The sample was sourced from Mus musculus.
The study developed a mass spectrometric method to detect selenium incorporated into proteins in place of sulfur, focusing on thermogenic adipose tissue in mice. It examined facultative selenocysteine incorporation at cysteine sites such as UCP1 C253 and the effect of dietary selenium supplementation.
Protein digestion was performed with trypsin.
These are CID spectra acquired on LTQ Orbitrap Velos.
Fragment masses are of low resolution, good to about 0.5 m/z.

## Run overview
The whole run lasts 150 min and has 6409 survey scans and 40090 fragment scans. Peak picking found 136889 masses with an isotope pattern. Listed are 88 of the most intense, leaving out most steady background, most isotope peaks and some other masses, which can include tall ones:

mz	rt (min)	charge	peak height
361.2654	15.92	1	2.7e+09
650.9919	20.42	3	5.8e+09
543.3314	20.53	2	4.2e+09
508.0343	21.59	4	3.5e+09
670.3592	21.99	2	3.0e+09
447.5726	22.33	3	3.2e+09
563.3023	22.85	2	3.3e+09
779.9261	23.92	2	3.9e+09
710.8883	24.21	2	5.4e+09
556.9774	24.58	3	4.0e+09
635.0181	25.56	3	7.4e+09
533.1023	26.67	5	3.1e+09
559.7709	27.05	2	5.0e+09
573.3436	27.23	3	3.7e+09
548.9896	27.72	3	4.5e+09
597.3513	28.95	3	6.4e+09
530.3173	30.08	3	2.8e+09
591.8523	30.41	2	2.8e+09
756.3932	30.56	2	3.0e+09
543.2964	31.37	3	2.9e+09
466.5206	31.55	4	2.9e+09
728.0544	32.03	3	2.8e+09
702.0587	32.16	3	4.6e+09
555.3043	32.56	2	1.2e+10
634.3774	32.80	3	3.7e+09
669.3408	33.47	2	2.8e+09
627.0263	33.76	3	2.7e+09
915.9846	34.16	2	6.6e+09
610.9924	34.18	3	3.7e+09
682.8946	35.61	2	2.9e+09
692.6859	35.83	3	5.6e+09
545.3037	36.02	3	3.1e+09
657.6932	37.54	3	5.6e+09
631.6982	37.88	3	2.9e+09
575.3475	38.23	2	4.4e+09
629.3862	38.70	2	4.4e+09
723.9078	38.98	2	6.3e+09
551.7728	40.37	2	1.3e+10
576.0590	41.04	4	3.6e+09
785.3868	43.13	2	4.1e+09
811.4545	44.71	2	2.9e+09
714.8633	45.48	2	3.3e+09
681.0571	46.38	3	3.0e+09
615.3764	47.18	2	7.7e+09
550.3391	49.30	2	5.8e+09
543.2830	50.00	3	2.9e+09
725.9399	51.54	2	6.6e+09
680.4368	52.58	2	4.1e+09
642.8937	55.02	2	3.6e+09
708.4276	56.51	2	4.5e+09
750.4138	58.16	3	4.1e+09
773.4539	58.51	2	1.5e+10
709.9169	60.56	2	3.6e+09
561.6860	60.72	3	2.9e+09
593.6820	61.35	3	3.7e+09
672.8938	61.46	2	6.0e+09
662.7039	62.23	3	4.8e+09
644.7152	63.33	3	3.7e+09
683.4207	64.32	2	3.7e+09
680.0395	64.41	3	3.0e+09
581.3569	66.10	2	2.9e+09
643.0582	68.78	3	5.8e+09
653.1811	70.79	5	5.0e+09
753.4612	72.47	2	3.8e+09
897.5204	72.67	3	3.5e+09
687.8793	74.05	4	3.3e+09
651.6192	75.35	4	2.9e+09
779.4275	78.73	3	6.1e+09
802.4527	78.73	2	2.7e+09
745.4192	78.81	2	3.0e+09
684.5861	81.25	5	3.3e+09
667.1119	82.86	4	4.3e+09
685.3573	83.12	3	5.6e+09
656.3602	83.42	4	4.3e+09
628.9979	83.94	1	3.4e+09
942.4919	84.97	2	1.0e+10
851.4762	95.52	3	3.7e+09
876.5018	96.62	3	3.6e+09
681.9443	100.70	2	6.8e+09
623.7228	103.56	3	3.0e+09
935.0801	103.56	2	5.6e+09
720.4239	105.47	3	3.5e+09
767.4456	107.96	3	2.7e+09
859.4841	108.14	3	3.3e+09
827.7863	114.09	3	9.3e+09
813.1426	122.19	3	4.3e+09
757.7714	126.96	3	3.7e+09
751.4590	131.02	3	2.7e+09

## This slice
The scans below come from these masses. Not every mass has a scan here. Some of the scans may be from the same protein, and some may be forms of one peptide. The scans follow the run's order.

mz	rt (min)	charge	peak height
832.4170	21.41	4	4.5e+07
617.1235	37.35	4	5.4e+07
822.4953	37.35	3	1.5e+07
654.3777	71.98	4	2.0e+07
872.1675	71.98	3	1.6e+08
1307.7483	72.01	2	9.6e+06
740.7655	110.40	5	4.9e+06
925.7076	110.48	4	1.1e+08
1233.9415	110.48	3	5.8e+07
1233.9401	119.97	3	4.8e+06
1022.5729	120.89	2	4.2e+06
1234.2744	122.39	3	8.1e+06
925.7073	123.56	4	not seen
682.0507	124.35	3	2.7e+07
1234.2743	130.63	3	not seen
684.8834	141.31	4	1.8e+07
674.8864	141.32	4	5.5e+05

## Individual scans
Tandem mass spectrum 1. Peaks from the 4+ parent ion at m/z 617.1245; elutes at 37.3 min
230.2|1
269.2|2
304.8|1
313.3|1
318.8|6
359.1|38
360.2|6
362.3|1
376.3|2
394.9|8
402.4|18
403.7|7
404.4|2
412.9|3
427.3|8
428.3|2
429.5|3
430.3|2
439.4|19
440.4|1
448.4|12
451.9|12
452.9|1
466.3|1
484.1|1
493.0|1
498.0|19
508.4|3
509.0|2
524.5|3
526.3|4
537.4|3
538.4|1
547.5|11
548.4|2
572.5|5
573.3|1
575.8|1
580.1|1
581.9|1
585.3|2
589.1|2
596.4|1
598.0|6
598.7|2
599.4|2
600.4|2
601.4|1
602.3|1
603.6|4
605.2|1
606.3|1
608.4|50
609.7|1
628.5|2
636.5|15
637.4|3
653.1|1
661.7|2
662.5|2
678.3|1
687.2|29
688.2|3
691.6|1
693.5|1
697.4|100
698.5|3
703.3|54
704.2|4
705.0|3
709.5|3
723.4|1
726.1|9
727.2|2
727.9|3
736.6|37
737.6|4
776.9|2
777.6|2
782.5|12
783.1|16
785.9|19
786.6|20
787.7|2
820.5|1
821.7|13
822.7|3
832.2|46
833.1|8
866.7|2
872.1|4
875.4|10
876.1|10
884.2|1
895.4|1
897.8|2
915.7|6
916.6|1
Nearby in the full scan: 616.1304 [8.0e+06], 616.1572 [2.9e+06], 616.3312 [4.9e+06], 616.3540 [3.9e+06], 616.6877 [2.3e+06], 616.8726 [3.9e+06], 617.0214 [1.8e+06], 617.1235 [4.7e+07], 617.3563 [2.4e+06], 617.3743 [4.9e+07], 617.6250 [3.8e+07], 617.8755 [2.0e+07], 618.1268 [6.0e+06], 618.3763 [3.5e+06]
Possible identities:
1. [TMT6plex]-HVAVSTAVVTQQLVSK[TMT6plex]PSR | 0.99
Ion assignments:
m/z 359.1: y3+
m/z 402.4: y5++
m/z 451.9: y6++
m/z 687.2: y10++
m/z 736.6: y11++
m/z 785.9: y12++
m/z 821.7: y13++
m/z 872.1: y14++
m/z 915.7: y15++
m/z 537.4: b3+
m/z 498.0: b8++
m/z 547.5: b9++
m/z 598.0: b10++
m/z 726.1: b12++
m/z 782.5: b13++
m/z 832.2: b14++
m/z 875.4: b15++
m/z 703.3: b16+++
m/z 608.4: a4+
m/z 448.4: b7++ or b2-H2O+
m/z 636.5: y9++ or b4+
m/z 360.2: y3+ iso1
m/z 538.4: b3+ iso1

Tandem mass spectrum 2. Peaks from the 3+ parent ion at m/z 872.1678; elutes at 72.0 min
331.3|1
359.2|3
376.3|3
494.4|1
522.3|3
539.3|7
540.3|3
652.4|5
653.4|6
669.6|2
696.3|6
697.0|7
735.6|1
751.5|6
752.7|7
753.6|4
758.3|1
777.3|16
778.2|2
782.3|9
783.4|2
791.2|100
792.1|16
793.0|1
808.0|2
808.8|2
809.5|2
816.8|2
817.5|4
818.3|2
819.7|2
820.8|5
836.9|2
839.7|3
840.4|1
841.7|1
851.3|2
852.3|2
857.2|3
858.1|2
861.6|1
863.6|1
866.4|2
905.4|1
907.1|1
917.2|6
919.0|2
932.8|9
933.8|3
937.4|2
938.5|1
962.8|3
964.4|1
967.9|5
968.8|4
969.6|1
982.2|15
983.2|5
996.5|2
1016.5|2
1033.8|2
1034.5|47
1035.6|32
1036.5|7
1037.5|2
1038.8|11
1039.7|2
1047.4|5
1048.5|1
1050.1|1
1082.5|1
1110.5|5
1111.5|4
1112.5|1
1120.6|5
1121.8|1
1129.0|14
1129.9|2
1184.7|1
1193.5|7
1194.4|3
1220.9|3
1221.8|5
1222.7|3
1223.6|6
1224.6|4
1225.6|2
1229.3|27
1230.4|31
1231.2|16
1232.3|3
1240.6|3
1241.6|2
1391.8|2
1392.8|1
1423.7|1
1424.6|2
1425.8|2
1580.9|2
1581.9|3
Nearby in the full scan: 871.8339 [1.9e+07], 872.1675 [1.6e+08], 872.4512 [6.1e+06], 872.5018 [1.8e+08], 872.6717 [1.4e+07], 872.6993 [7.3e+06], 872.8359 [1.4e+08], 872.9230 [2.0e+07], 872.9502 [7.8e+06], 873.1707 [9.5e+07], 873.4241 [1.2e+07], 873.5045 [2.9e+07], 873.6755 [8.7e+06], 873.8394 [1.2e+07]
Possible identities:
1. [TMT6plex]-EYMESLQLK[TMT6plex]PGEVIYK[TMT6plex] | 0.99
Ion assignments:
m/z 376.3: y1+
m/z 539.3: y2+
m/z 652.4: y3+
m/z 751.5: y4+
m/z 1034.5: y7+
m/z 1391.8: y8+
m/z 917.2: y12++
m/z 1129.0: y15++
m/z 653.4: b3+
m/z 782.3: b4+
m/z 1110.5: b7+
m/z 1223.6: b8+
m/z 1580.9: b9+
m/z 791.2: b9++
m/z 839.7: b10++
m/z 932.8: b12++
m/z 982.2: b13++
m/z 1038.8: b14++
m/z 540.3: y2+ iso1
m/z 783.4: b4+ iso1
m/z 1035.6: y7+ iso1
m/z 1111.5: b7+ iso1
m/z 1224.6: b8+ iso1
m/z 1392.8: y8+ iso1

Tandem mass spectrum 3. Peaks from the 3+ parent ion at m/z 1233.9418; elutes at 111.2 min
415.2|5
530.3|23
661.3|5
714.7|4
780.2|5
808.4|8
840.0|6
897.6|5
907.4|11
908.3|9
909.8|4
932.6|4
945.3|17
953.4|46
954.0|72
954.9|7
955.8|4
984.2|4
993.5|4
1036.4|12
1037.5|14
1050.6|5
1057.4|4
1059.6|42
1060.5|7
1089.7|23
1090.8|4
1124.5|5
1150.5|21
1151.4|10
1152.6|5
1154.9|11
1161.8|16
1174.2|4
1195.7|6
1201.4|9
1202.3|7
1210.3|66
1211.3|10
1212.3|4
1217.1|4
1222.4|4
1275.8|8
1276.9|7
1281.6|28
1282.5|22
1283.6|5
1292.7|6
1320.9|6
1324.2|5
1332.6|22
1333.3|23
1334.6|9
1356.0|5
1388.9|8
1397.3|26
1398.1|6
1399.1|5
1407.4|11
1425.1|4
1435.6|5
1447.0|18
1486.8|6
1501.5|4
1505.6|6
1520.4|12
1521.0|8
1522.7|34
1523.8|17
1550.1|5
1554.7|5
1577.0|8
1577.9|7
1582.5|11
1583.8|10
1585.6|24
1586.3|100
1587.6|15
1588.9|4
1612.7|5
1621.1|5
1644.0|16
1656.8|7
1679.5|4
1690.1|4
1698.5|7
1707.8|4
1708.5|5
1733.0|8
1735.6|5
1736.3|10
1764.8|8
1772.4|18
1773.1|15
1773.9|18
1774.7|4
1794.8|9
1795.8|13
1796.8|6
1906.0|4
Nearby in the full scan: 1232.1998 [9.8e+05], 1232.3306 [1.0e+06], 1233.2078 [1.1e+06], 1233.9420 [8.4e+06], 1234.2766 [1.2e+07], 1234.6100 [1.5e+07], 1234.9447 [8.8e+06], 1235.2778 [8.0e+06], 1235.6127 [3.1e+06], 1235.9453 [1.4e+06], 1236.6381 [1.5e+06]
Possible identities:
1. [TMT6plex]-GGADMFVENMPGFPDNIRPSSSGGYWVAAATIR | 0.99
Ion assignments:
m/z 1050.6: y9+
m/z 1522.7: y15+
m/z 840.0: y16++
m/z 1906.0: y18+
m/z 953.4: y18++
m/z 1059.6: y20++
m/z 1161.8: y22++
m/z 1210.3: y23++
m/z 1275.8: y24++
m/z 1332.6: y25++
m/z 1397.3: y26++
m/z 1447.0: y27++
m/z 1520.4: y28++
m/z 1586.3: y29++
m/z 415.2: b3+
m/z 530.3: b4+
m/z 661.3: b5+
m/z 808.4: b6+
m/z 907.4: b7+
m/z 1036.4: b8+
m/z 1150.5: b9+
m/z 1281.6: b10+
m/z 1435.6: b12+
m/z 1582.5: b13+
m/z 1794.8: b15+
m/z 1089.7: b18++
m/z 1407.4: b25++
m/z 1773.9: y17-H2O+
m/z 1201.4: y23-H2O++
m/z 1151.4: b9+ iso1
m/z 1282.5: b10+ iso1
m/z 1523.8: y15+ iso1
m/z 1774.7: y17-H2O+ iso1
m/z 1795.8: b15+ iso1

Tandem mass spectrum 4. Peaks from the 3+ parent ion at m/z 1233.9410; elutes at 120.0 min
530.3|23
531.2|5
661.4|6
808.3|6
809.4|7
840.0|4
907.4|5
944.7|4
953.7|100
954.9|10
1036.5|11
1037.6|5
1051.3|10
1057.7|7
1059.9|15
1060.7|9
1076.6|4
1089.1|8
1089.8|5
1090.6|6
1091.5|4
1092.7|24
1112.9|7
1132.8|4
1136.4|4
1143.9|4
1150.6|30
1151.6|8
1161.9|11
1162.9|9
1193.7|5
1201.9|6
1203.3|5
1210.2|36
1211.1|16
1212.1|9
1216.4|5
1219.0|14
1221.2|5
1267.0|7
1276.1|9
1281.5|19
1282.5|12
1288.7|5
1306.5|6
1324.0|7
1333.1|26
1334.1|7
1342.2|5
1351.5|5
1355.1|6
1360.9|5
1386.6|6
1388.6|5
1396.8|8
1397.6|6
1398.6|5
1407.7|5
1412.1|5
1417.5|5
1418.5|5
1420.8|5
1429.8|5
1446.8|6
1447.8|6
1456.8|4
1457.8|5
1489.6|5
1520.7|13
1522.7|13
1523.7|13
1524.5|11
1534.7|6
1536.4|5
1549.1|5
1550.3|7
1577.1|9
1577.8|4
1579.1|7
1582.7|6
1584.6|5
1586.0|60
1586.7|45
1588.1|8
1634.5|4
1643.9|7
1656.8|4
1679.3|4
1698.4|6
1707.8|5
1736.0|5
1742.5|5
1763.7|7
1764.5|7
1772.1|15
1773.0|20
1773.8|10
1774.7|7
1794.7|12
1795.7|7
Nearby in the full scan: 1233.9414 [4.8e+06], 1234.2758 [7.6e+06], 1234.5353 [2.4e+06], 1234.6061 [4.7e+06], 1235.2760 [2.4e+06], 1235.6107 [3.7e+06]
The same precursor as scan 3, but 9 min later. The peaks in common include that scan's y18++, y20++, y22++, y23++, y25++, y27++, y28++ and y29++.
Possible identities:
1. [TMT6plex]-GGADMFVENMPGFPDNIRPSSSGGYWVAAATIR | 0.90
Ion assignments:
m/z 1522.7: y15+
m/z 840.0: y16++
m/z 953.7: y18++
m/z 1059.9: y20++
m/z 1161.9: y22++
m/z 1210.2: y23++
m/z 1333.1: y25++
m/z 1446.8: y27++
m/z 1520.7: y28++
m/z 1586.0: y29++
m/z 530.3: b4+
m/z 661.4: b5+
m/z 808.3: b6+
m/z 907.4: b7+
m/z 1036.5: b8+
m/z 1150.6: b9+
m/z 1281.5: b10+
m/z 1582.7: b13+
m/z 1794.7: b15+
m/z 1037.6: b8+ iso1
m/z 1151.6: b9+ iso1
m/z 1282.5: b10+ iso1
m/z 1523.7: y15+ iso1
m/z 1795.7: b15+ iso1

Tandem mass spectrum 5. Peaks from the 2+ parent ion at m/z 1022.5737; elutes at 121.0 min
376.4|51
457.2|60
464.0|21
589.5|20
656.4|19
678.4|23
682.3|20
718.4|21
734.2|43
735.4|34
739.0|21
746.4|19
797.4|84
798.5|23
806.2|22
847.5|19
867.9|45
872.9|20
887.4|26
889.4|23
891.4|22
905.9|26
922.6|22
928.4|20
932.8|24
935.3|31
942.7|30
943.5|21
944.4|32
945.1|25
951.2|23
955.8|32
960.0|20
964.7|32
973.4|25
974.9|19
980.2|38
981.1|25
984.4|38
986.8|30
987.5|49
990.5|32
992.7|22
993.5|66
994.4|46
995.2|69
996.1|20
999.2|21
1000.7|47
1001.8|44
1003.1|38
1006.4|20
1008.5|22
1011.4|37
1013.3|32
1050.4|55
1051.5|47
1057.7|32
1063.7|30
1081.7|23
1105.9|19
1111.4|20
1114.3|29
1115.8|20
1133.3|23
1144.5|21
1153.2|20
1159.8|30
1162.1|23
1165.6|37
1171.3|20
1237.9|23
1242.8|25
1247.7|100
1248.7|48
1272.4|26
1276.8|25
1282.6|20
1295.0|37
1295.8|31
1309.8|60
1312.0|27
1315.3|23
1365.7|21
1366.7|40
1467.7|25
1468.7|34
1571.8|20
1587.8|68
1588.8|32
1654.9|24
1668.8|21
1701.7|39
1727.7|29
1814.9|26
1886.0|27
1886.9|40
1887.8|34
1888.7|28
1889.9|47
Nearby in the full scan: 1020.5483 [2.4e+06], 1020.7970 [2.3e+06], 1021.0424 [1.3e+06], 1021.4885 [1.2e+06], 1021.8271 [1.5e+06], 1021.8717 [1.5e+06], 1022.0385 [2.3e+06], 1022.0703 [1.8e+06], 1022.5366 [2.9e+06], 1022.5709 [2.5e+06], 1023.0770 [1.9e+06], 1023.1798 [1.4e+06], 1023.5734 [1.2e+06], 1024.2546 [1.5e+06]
Possible identities:
1. [TMT6plex]-LNPQDFIGC[Nethylmaleimide]LNVK[TMT6plex] | 0.99
Ion assignments:
m/z 376.4: y1+
m/z 589.5: y3+
m/z 987.5: y6+
m/z 1247.7: y8+
m/z 1587.8: y11+
m/z 1701.7: y12+
m/z 457.2: b2+
m/z 682.3: b4+
m/z 797.4: b5+
m/z 944.4: b6+
m/z 1057.7: b7+
m/z 1668.8: b12+
m/z 1013.3: p-H2O++
m/z 798.5: b5+ iso1
m/z 1248.7: y8+ iso1
m/z 1588.8: y11+ iso1

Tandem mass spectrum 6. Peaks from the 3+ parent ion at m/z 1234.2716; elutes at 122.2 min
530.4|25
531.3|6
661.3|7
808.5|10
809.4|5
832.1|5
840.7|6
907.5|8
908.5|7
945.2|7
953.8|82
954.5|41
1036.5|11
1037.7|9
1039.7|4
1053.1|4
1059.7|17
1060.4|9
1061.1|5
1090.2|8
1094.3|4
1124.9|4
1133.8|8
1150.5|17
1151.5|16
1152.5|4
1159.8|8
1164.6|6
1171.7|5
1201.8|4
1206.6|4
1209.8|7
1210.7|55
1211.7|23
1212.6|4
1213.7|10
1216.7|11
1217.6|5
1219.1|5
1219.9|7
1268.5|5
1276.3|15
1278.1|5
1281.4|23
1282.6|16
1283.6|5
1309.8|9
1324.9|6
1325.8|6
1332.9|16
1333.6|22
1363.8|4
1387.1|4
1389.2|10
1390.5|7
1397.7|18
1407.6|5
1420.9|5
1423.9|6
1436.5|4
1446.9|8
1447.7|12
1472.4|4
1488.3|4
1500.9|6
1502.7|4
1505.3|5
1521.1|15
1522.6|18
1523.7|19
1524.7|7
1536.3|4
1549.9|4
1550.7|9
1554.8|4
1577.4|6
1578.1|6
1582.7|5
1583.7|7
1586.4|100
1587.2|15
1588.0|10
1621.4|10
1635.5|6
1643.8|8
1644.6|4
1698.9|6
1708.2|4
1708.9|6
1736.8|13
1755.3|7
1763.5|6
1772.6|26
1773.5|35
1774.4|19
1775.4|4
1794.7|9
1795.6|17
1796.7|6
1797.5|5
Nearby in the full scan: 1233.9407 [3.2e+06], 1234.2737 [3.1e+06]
Against scan 3, the neutral mass is about 0.99 Da heavier. The peaks in common include scan 3's y15+, y18++, y20++, y23++, y24++, y26++, y27++ and y29++.
Possible identities:
1. [TMT6plex]-GGADMFVENMPGFPDN[Deamidated]IRPSSSGGYWVAAATIR | 0.55
2. [TMT6plex]-GGADMFVEN[Deamidated]MPGFPDNIRPSSSGGYWVAAATIR | 0.20
Positional isomers that this scan does not fully resolve.
Ion assignments under the best match:
m/z 1164.6: y11+
m/z 1522.6: y15+
m/z 953.8: y18++
m/z 1059.7: y20++
m/z 1133.8: y21++
m/z 1210.7: y23++
m/z 1276.3: y24++
m/z 1333.6: y25++
m/z 1397.7: y26++
m/z 1446.9: y27++
m/z 1521.1: y28++
m/z 1586.4: y29++
m/z 1643.8: y30++
m/z 530.4: b4+
m/z 661.3: b5+
m/z 808.5: b6+
m/z 907.5: b7+
m/z 1036.5: b8+
m/z 1150.5: b9+
m/z 1281.4: b10+
m/z 1582.7: b13+
m/z 1794.7: b15+
m/z 1550.7: b27++
m/z 1621.4: b29++
m/z 1216.7: b21-H2O++
m/z 1090.2: b18++ or y30-H2O+++
m/z 809.4: b6+ iso1
m/z 1282.6: b10+ iso1
m/z 1523.7: y15+ iso1

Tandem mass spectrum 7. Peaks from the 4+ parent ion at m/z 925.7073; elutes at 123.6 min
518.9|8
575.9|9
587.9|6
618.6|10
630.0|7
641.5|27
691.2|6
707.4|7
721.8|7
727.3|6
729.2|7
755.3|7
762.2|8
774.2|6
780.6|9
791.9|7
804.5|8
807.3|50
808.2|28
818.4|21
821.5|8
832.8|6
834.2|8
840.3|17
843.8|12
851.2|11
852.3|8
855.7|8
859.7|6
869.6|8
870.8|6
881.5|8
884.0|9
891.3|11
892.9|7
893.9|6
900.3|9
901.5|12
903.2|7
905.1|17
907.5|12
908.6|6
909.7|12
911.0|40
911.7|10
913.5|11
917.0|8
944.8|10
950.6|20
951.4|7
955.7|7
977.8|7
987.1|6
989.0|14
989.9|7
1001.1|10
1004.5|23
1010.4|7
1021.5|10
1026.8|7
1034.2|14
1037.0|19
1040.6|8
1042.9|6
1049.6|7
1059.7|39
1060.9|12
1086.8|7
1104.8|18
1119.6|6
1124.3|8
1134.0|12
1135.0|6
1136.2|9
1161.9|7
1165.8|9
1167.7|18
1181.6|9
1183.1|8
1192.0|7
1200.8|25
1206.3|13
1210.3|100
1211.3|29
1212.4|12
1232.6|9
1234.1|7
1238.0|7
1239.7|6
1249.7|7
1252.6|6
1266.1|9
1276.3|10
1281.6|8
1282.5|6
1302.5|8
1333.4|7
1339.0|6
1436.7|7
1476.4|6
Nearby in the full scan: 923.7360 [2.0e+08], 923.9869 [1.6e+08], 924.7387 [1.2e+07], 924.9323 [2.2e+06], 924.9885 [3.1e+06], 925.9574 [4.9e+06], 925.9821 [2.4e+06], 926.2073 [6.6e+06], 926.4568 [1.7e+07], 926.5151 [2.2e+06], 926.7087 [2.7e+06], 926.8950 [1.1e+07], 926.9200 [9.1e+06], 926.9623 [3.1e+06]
The same neutral mass as scan 4, at another charge, but 4 min later. Recurring here: that scan's b7+, b10+, y16++, y20++ and y23++.
Possible identities:
1. [TMT6plex]-GGADMFVENMPGFPDNIRPSSSGGYWVAAATIR | 0.90
Ion assignments:
m/z 762.2: y15++
m/z 840.3: y16++
m/z 1059.7: y20++
m/z 1210.3: y23++
m/z 807.3: y23+++
m/z 907.5: b7+
m/z 1281.6: b10+
m/z 1181.6: b20++
m/z 869.6: y8-H2O+
m/z 870.8: y8-H2O+ iso1
m/z 908.6: b7+ iso1
m/z 1282.5: b10+ iso1

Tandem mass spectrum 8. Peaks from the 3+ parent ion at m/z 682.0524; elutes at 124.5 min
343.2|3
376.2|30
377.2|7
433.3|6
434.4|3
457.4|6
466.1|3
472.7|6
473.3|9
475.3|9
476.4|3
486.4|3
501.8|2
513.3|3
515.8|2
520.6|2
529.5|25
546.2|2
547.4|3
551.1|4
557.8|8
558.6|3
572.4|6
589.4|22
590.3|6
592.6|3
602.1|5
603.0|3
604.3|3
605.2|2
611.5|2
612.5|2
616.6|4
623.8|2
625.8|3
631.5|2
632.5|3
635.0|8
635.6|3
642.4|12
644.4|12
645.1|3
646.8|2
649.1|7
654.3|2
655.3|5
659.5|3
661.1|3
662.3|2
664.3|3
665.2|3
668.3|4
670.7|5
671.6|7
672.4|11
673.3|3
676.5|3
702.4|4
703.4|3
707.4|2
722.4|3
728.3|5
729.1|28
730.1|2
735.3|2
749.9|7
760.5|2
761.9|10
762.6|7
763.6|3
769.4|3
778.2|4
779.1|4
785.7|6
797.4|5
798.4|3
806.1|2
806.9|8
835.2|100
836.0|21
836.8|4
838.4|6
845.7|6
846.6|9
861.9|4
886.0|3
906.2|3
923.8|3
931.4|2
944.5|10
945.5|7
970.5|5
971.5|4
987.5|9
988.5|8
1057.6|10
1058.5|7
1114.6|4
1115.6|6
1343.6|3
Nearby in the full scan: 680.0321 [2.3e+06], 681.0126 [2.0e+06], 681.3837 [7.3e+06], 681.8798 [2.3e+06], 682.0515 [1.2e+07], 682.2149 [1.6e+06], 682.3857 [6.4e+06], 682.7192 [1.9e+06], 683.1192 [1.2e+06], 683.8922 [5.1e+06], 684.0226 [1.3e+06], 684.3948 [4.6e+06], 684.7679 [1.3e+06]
The same neutral mass as scan 5, at another charge, but 4 min later. Recurring here: scan 5's b5+, b6+, b7+, y1+, y3+ and y6+.
Possible identities:
1. [TMT6plex]-LNPQDFIGC[Nethylmaleimide]LNVK[TMT6plex] | 0.99
Ion assignments:
m/z 376.2: y1+
m/z 475.3: y2+
m/z 589.4: y3+
m/z 702.4: y4+
m/z 987.5: y6+
m/z 343.2: b1+
m/z 797.4: b5+
m/z 944.5: b6+
m/z 1057.6: b7+
m/z 529.5: b7++
m/z 1114.6: b8+
m/z 835.2: b12++
m/z 377.2: y1+ iso1
m/z 476.4: y2+ iso1
m/z 590.3: y3+ iso1
m/z 798.4: b5+ iso1
m/z 945.5: b6+ iso1
m/z 1058.5: b7+ iso1

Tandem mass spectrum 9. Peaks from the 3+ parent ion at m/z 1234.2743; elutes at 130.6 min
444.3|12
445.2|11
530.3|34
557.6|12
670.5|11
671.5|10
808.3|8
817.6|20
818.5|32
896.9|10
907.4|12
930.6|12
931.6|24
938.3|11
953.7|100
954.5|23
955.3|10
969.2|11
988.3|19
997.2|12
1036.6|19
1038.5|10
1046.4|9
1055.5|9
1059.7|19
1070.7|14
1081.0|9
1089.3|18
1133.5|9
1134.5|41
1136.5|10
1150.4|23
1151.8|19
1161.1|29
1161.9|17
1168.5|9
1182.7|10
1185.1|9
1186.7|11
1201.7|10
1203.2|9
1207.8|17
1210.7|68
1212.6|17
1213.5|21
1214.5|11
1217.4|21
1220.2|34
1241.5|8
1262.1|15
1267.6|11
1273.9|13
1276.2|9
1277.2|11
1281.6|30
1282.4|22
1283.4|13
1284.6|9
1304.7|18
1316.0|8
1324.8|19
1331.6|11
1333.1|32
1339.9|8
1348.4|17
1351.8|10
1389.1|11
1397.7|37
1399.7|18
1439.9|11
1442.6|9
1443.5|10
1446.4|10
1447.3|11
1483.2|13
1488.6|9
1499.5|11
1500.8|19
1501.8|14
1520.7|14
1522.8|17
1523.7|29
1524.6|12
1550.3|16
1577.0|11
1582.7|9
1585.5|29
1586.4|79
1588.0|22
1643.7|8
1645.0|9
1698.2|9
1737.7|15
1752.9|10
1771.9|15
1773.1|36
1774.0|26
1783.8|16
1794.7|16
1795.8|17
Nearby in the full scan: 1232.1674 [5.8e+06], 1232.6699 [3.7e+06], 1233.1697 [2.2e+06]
Against scan 3, this peptide measures about 1.00 Da heavier. Recurring here: that scan's y18++, y23++, y24++, y25++, y26++, y27++, y28++ and y29++.
Possible identities:
1. [TMT6plex]-GGADMFVENMPGFPDN[Deamidated]IRPSSSGGYWVAAATIR | 0.80
Ion assignments:
m/z 1522.8: y15+
m/z 953.7: y18++
m/z 1210.7: y23++
m/z 1276.2: y24++
m/z 1333.1: y25++
m/z 1397.7: y26++
m/z 1447.3: y27++
m/z 1520.7: y28++
m/z 1586.4: y29++
m/z 530.3: b4+
m/z 808.3: b6+
m/z 907.4: b7+
m/z 1036.6: b8+
m/z 1150.4: b9+
m/z 1281.6: b10+
m/z 1582.7: b13+
m/z 1794.7: b15+
m/z 1500.8: b26++
m/z 1550.3: b27++
m/z 1133.5: y21++ or b9-NH3+
m/z 1282.4: b10+ iso1
m/z 1795.8: b15+ iso1

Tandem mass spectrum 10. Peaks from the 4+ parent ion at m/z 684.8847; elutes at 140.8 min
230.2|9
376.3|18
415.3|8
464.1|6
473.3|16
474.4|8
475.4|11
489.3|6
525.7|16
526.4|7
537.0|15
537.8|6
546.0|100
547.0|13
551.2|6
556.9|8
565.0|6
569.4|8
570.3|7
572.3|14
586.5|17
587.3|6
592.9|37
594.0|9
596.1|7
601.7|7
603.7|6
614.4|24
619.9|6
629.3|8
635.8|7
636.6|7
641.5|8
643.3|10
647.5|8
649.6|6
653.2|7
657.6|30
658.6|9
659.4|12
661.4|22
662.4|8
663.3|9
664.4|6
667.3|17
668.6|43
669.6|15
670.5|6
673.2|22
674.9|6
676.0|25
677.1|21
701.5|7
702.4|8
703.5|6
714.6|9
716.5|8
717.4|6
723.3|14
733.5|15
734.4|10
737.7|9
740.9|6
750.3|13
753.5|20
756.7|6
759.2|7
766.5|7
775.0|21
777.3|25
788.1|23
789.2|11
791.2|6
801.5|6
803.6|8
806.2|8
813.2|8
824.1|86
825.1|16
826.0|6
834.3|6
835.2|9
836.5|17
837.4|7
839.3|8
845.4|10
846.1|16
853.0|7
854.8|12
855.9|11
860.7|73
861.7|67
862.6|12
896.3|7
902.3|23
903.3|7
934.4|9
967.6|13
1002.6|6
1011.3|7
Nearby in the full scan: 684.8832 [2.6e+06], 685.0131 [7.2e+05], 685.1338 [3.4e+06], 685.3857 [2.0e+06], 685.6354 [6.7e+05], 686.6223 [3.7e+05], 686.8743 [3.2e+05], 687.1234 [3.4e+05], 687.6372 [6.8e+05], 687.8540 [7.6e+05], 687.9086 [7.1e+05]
Possible identities:
1. [TMT6plex]-ANPGFSMLDFLSDK[TMT6plex]PFIK[TMT6plex] and a sodium ion in place of a proton (+21.982 Da), position not fixed by the fragments | 0.90
Ion assignments:
m/z 376.3: y1+
m/z 489.3: y2+
m/z 636.6: y3+
m/z 733.5: y4+
m/z 546.0: y5++
m/z 714.6: y8++
m/z 788.1: y9++
m/z 845.4: y10++
m/z 902.3: y11++
m/z 967.6: y12++
m/z 1011.3: y13++
m/z 415.3: b2+
m/z 569.4: b4+
m/z 803.6: b6+
m/z 934.4: b7+
m/z 824.1: b13++
m/z 716.5: b5+ or y4-NH3+

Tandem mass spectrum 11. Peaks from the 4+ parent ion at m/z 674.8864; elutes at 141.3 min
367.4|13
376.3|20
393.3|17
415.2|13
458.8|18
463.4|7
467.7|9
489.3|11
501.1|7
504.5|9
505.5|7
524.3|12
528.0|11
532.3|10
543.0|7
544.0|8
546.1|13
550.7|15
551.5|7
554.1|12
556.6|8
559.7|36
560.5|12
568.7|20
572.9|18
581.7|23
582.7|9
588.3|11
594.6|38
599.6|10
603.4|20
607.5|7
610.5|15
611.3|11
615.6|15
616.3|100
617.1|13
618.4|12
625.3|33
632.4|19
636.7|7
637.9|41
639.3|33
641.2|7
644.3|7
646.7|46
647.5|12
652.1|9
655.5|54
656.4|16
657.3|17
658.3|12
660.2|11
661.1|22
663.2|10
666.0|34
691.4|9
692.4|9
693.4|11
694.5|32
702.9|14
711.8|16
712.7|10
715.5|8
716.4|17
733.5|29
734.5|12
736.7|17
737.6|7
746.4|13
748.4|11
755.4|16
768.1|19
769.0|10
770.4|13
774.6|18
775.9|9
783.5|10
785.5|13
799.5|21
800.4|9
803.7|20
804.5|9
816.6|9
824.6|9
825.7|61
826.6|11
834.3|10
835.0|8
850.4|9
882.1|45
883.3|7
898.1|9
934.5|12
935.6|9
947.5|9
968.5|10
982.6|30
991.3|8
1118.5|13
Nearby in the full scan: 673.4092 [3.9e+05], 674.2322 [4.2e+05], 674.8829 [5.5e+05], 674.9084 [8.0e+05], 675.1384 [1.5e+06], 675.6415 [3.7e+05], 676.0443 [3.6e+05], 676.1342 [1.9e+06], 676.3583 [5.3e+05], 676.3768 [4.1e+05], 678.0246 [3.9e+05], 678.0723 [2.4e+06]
Possible identities: no confident match

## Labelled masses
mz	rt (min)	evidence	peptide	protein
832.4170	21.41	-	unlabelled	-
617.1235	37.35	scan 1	[TMT6plex]-HVAVSTAVVTQQLVSK[TMT6plex]PSR	Cidec
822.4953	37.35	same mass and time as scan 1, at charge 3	[TMT6plex]-HVAVSTAVVTQQLVSK[TMT6plex]PSR	Cidec
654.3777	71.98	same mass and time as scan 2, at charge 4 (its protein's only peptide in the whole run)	[TMT6plex]-EYMESLQLK[TMT6plex]PGEVIYK[TMT6plex]	Zdhhc7 (rests on one peptide)
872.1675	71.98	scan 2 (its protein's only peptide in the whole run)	[TMT6plex]-EYMESLQLK[TMT6plex]PGEVIYK[TMT6plex]	Zdhhc7 (rests on one peptide)
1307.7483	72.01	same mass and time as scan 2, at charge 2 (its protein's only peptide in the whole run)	[TMT6plex]-EYMESLQLK[TMT6plex]PGEVIYK[TMT6plex]	Zdhhc7 (rests on one peptide)
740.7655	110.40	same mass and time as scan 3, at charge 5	[TMT6plex]-GGADMFVENMPGFPDNIRPSSSGGYWVAAATIR	Apmap
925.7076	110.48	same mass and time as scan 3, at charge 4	[TMT6plex]-GGADMFVENMPGFPDNIRPSSSGGYWVAAATIR	Apmap
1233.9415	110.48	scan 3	[TMT6plex]-GGADMFVENMPGFPDNIRPSSSGGYWVAAATIR	Apmap
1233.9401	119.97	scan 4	[TMT6plex]-GGADMFVENMPGFPDNIRPSSSGGYWVAAATIR	Apmap
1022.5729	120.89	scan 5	[TMT6plex]-LNPQDFIGC[Nethylmaleimide]LNVK[TMT6plex]	Cidec
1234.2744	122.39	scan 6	[TMT6plex]-GGADMFVENMPGFPDN[Deamidated]IRPSSSGGYWVAAATIR (uncertain)	Apmap, if the peptide is right
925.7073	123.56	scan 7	[TMT6plex]-GGADMFVENMPGFPDNIRPSSSGGYWVAAATIR	Apmap
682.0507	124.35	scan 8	[TMT6plex]-LNPQDFIGC[Nethylmaleimide]LNVK[TMT6plex]	Cidec
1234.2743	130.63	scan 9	[TMT6plex]-GGADMFVENMPGFPDN[Deamidated]IRPSSSGGYWVAAATIR (uncertain)	Apmap, if the peptide is right
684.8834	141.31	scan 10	[TMT6plex]-ANPGFSMLDFLSDK[TMT6plex]PFIK[TMT6plex] + a sodium ion in place of a proton (+21.982 Da) (site open)	Apmap
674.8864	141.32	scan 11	unlabelled	-

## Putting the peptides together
- Scans 1, 5 and 8: 2 peptides of Lipid transferase CIDEC (Cidec, P56198). These scans cover residues 19-37 and 151-163 of its 239 residues.
- Scans 3, 4, 7 and 10: 2 peptides of Adipocyte plasma membrane-associated protein (Apmap, Q9D7N9). These scans cover residues 291-341 of its 415 residues. Scans 6 and 9 may belong here too.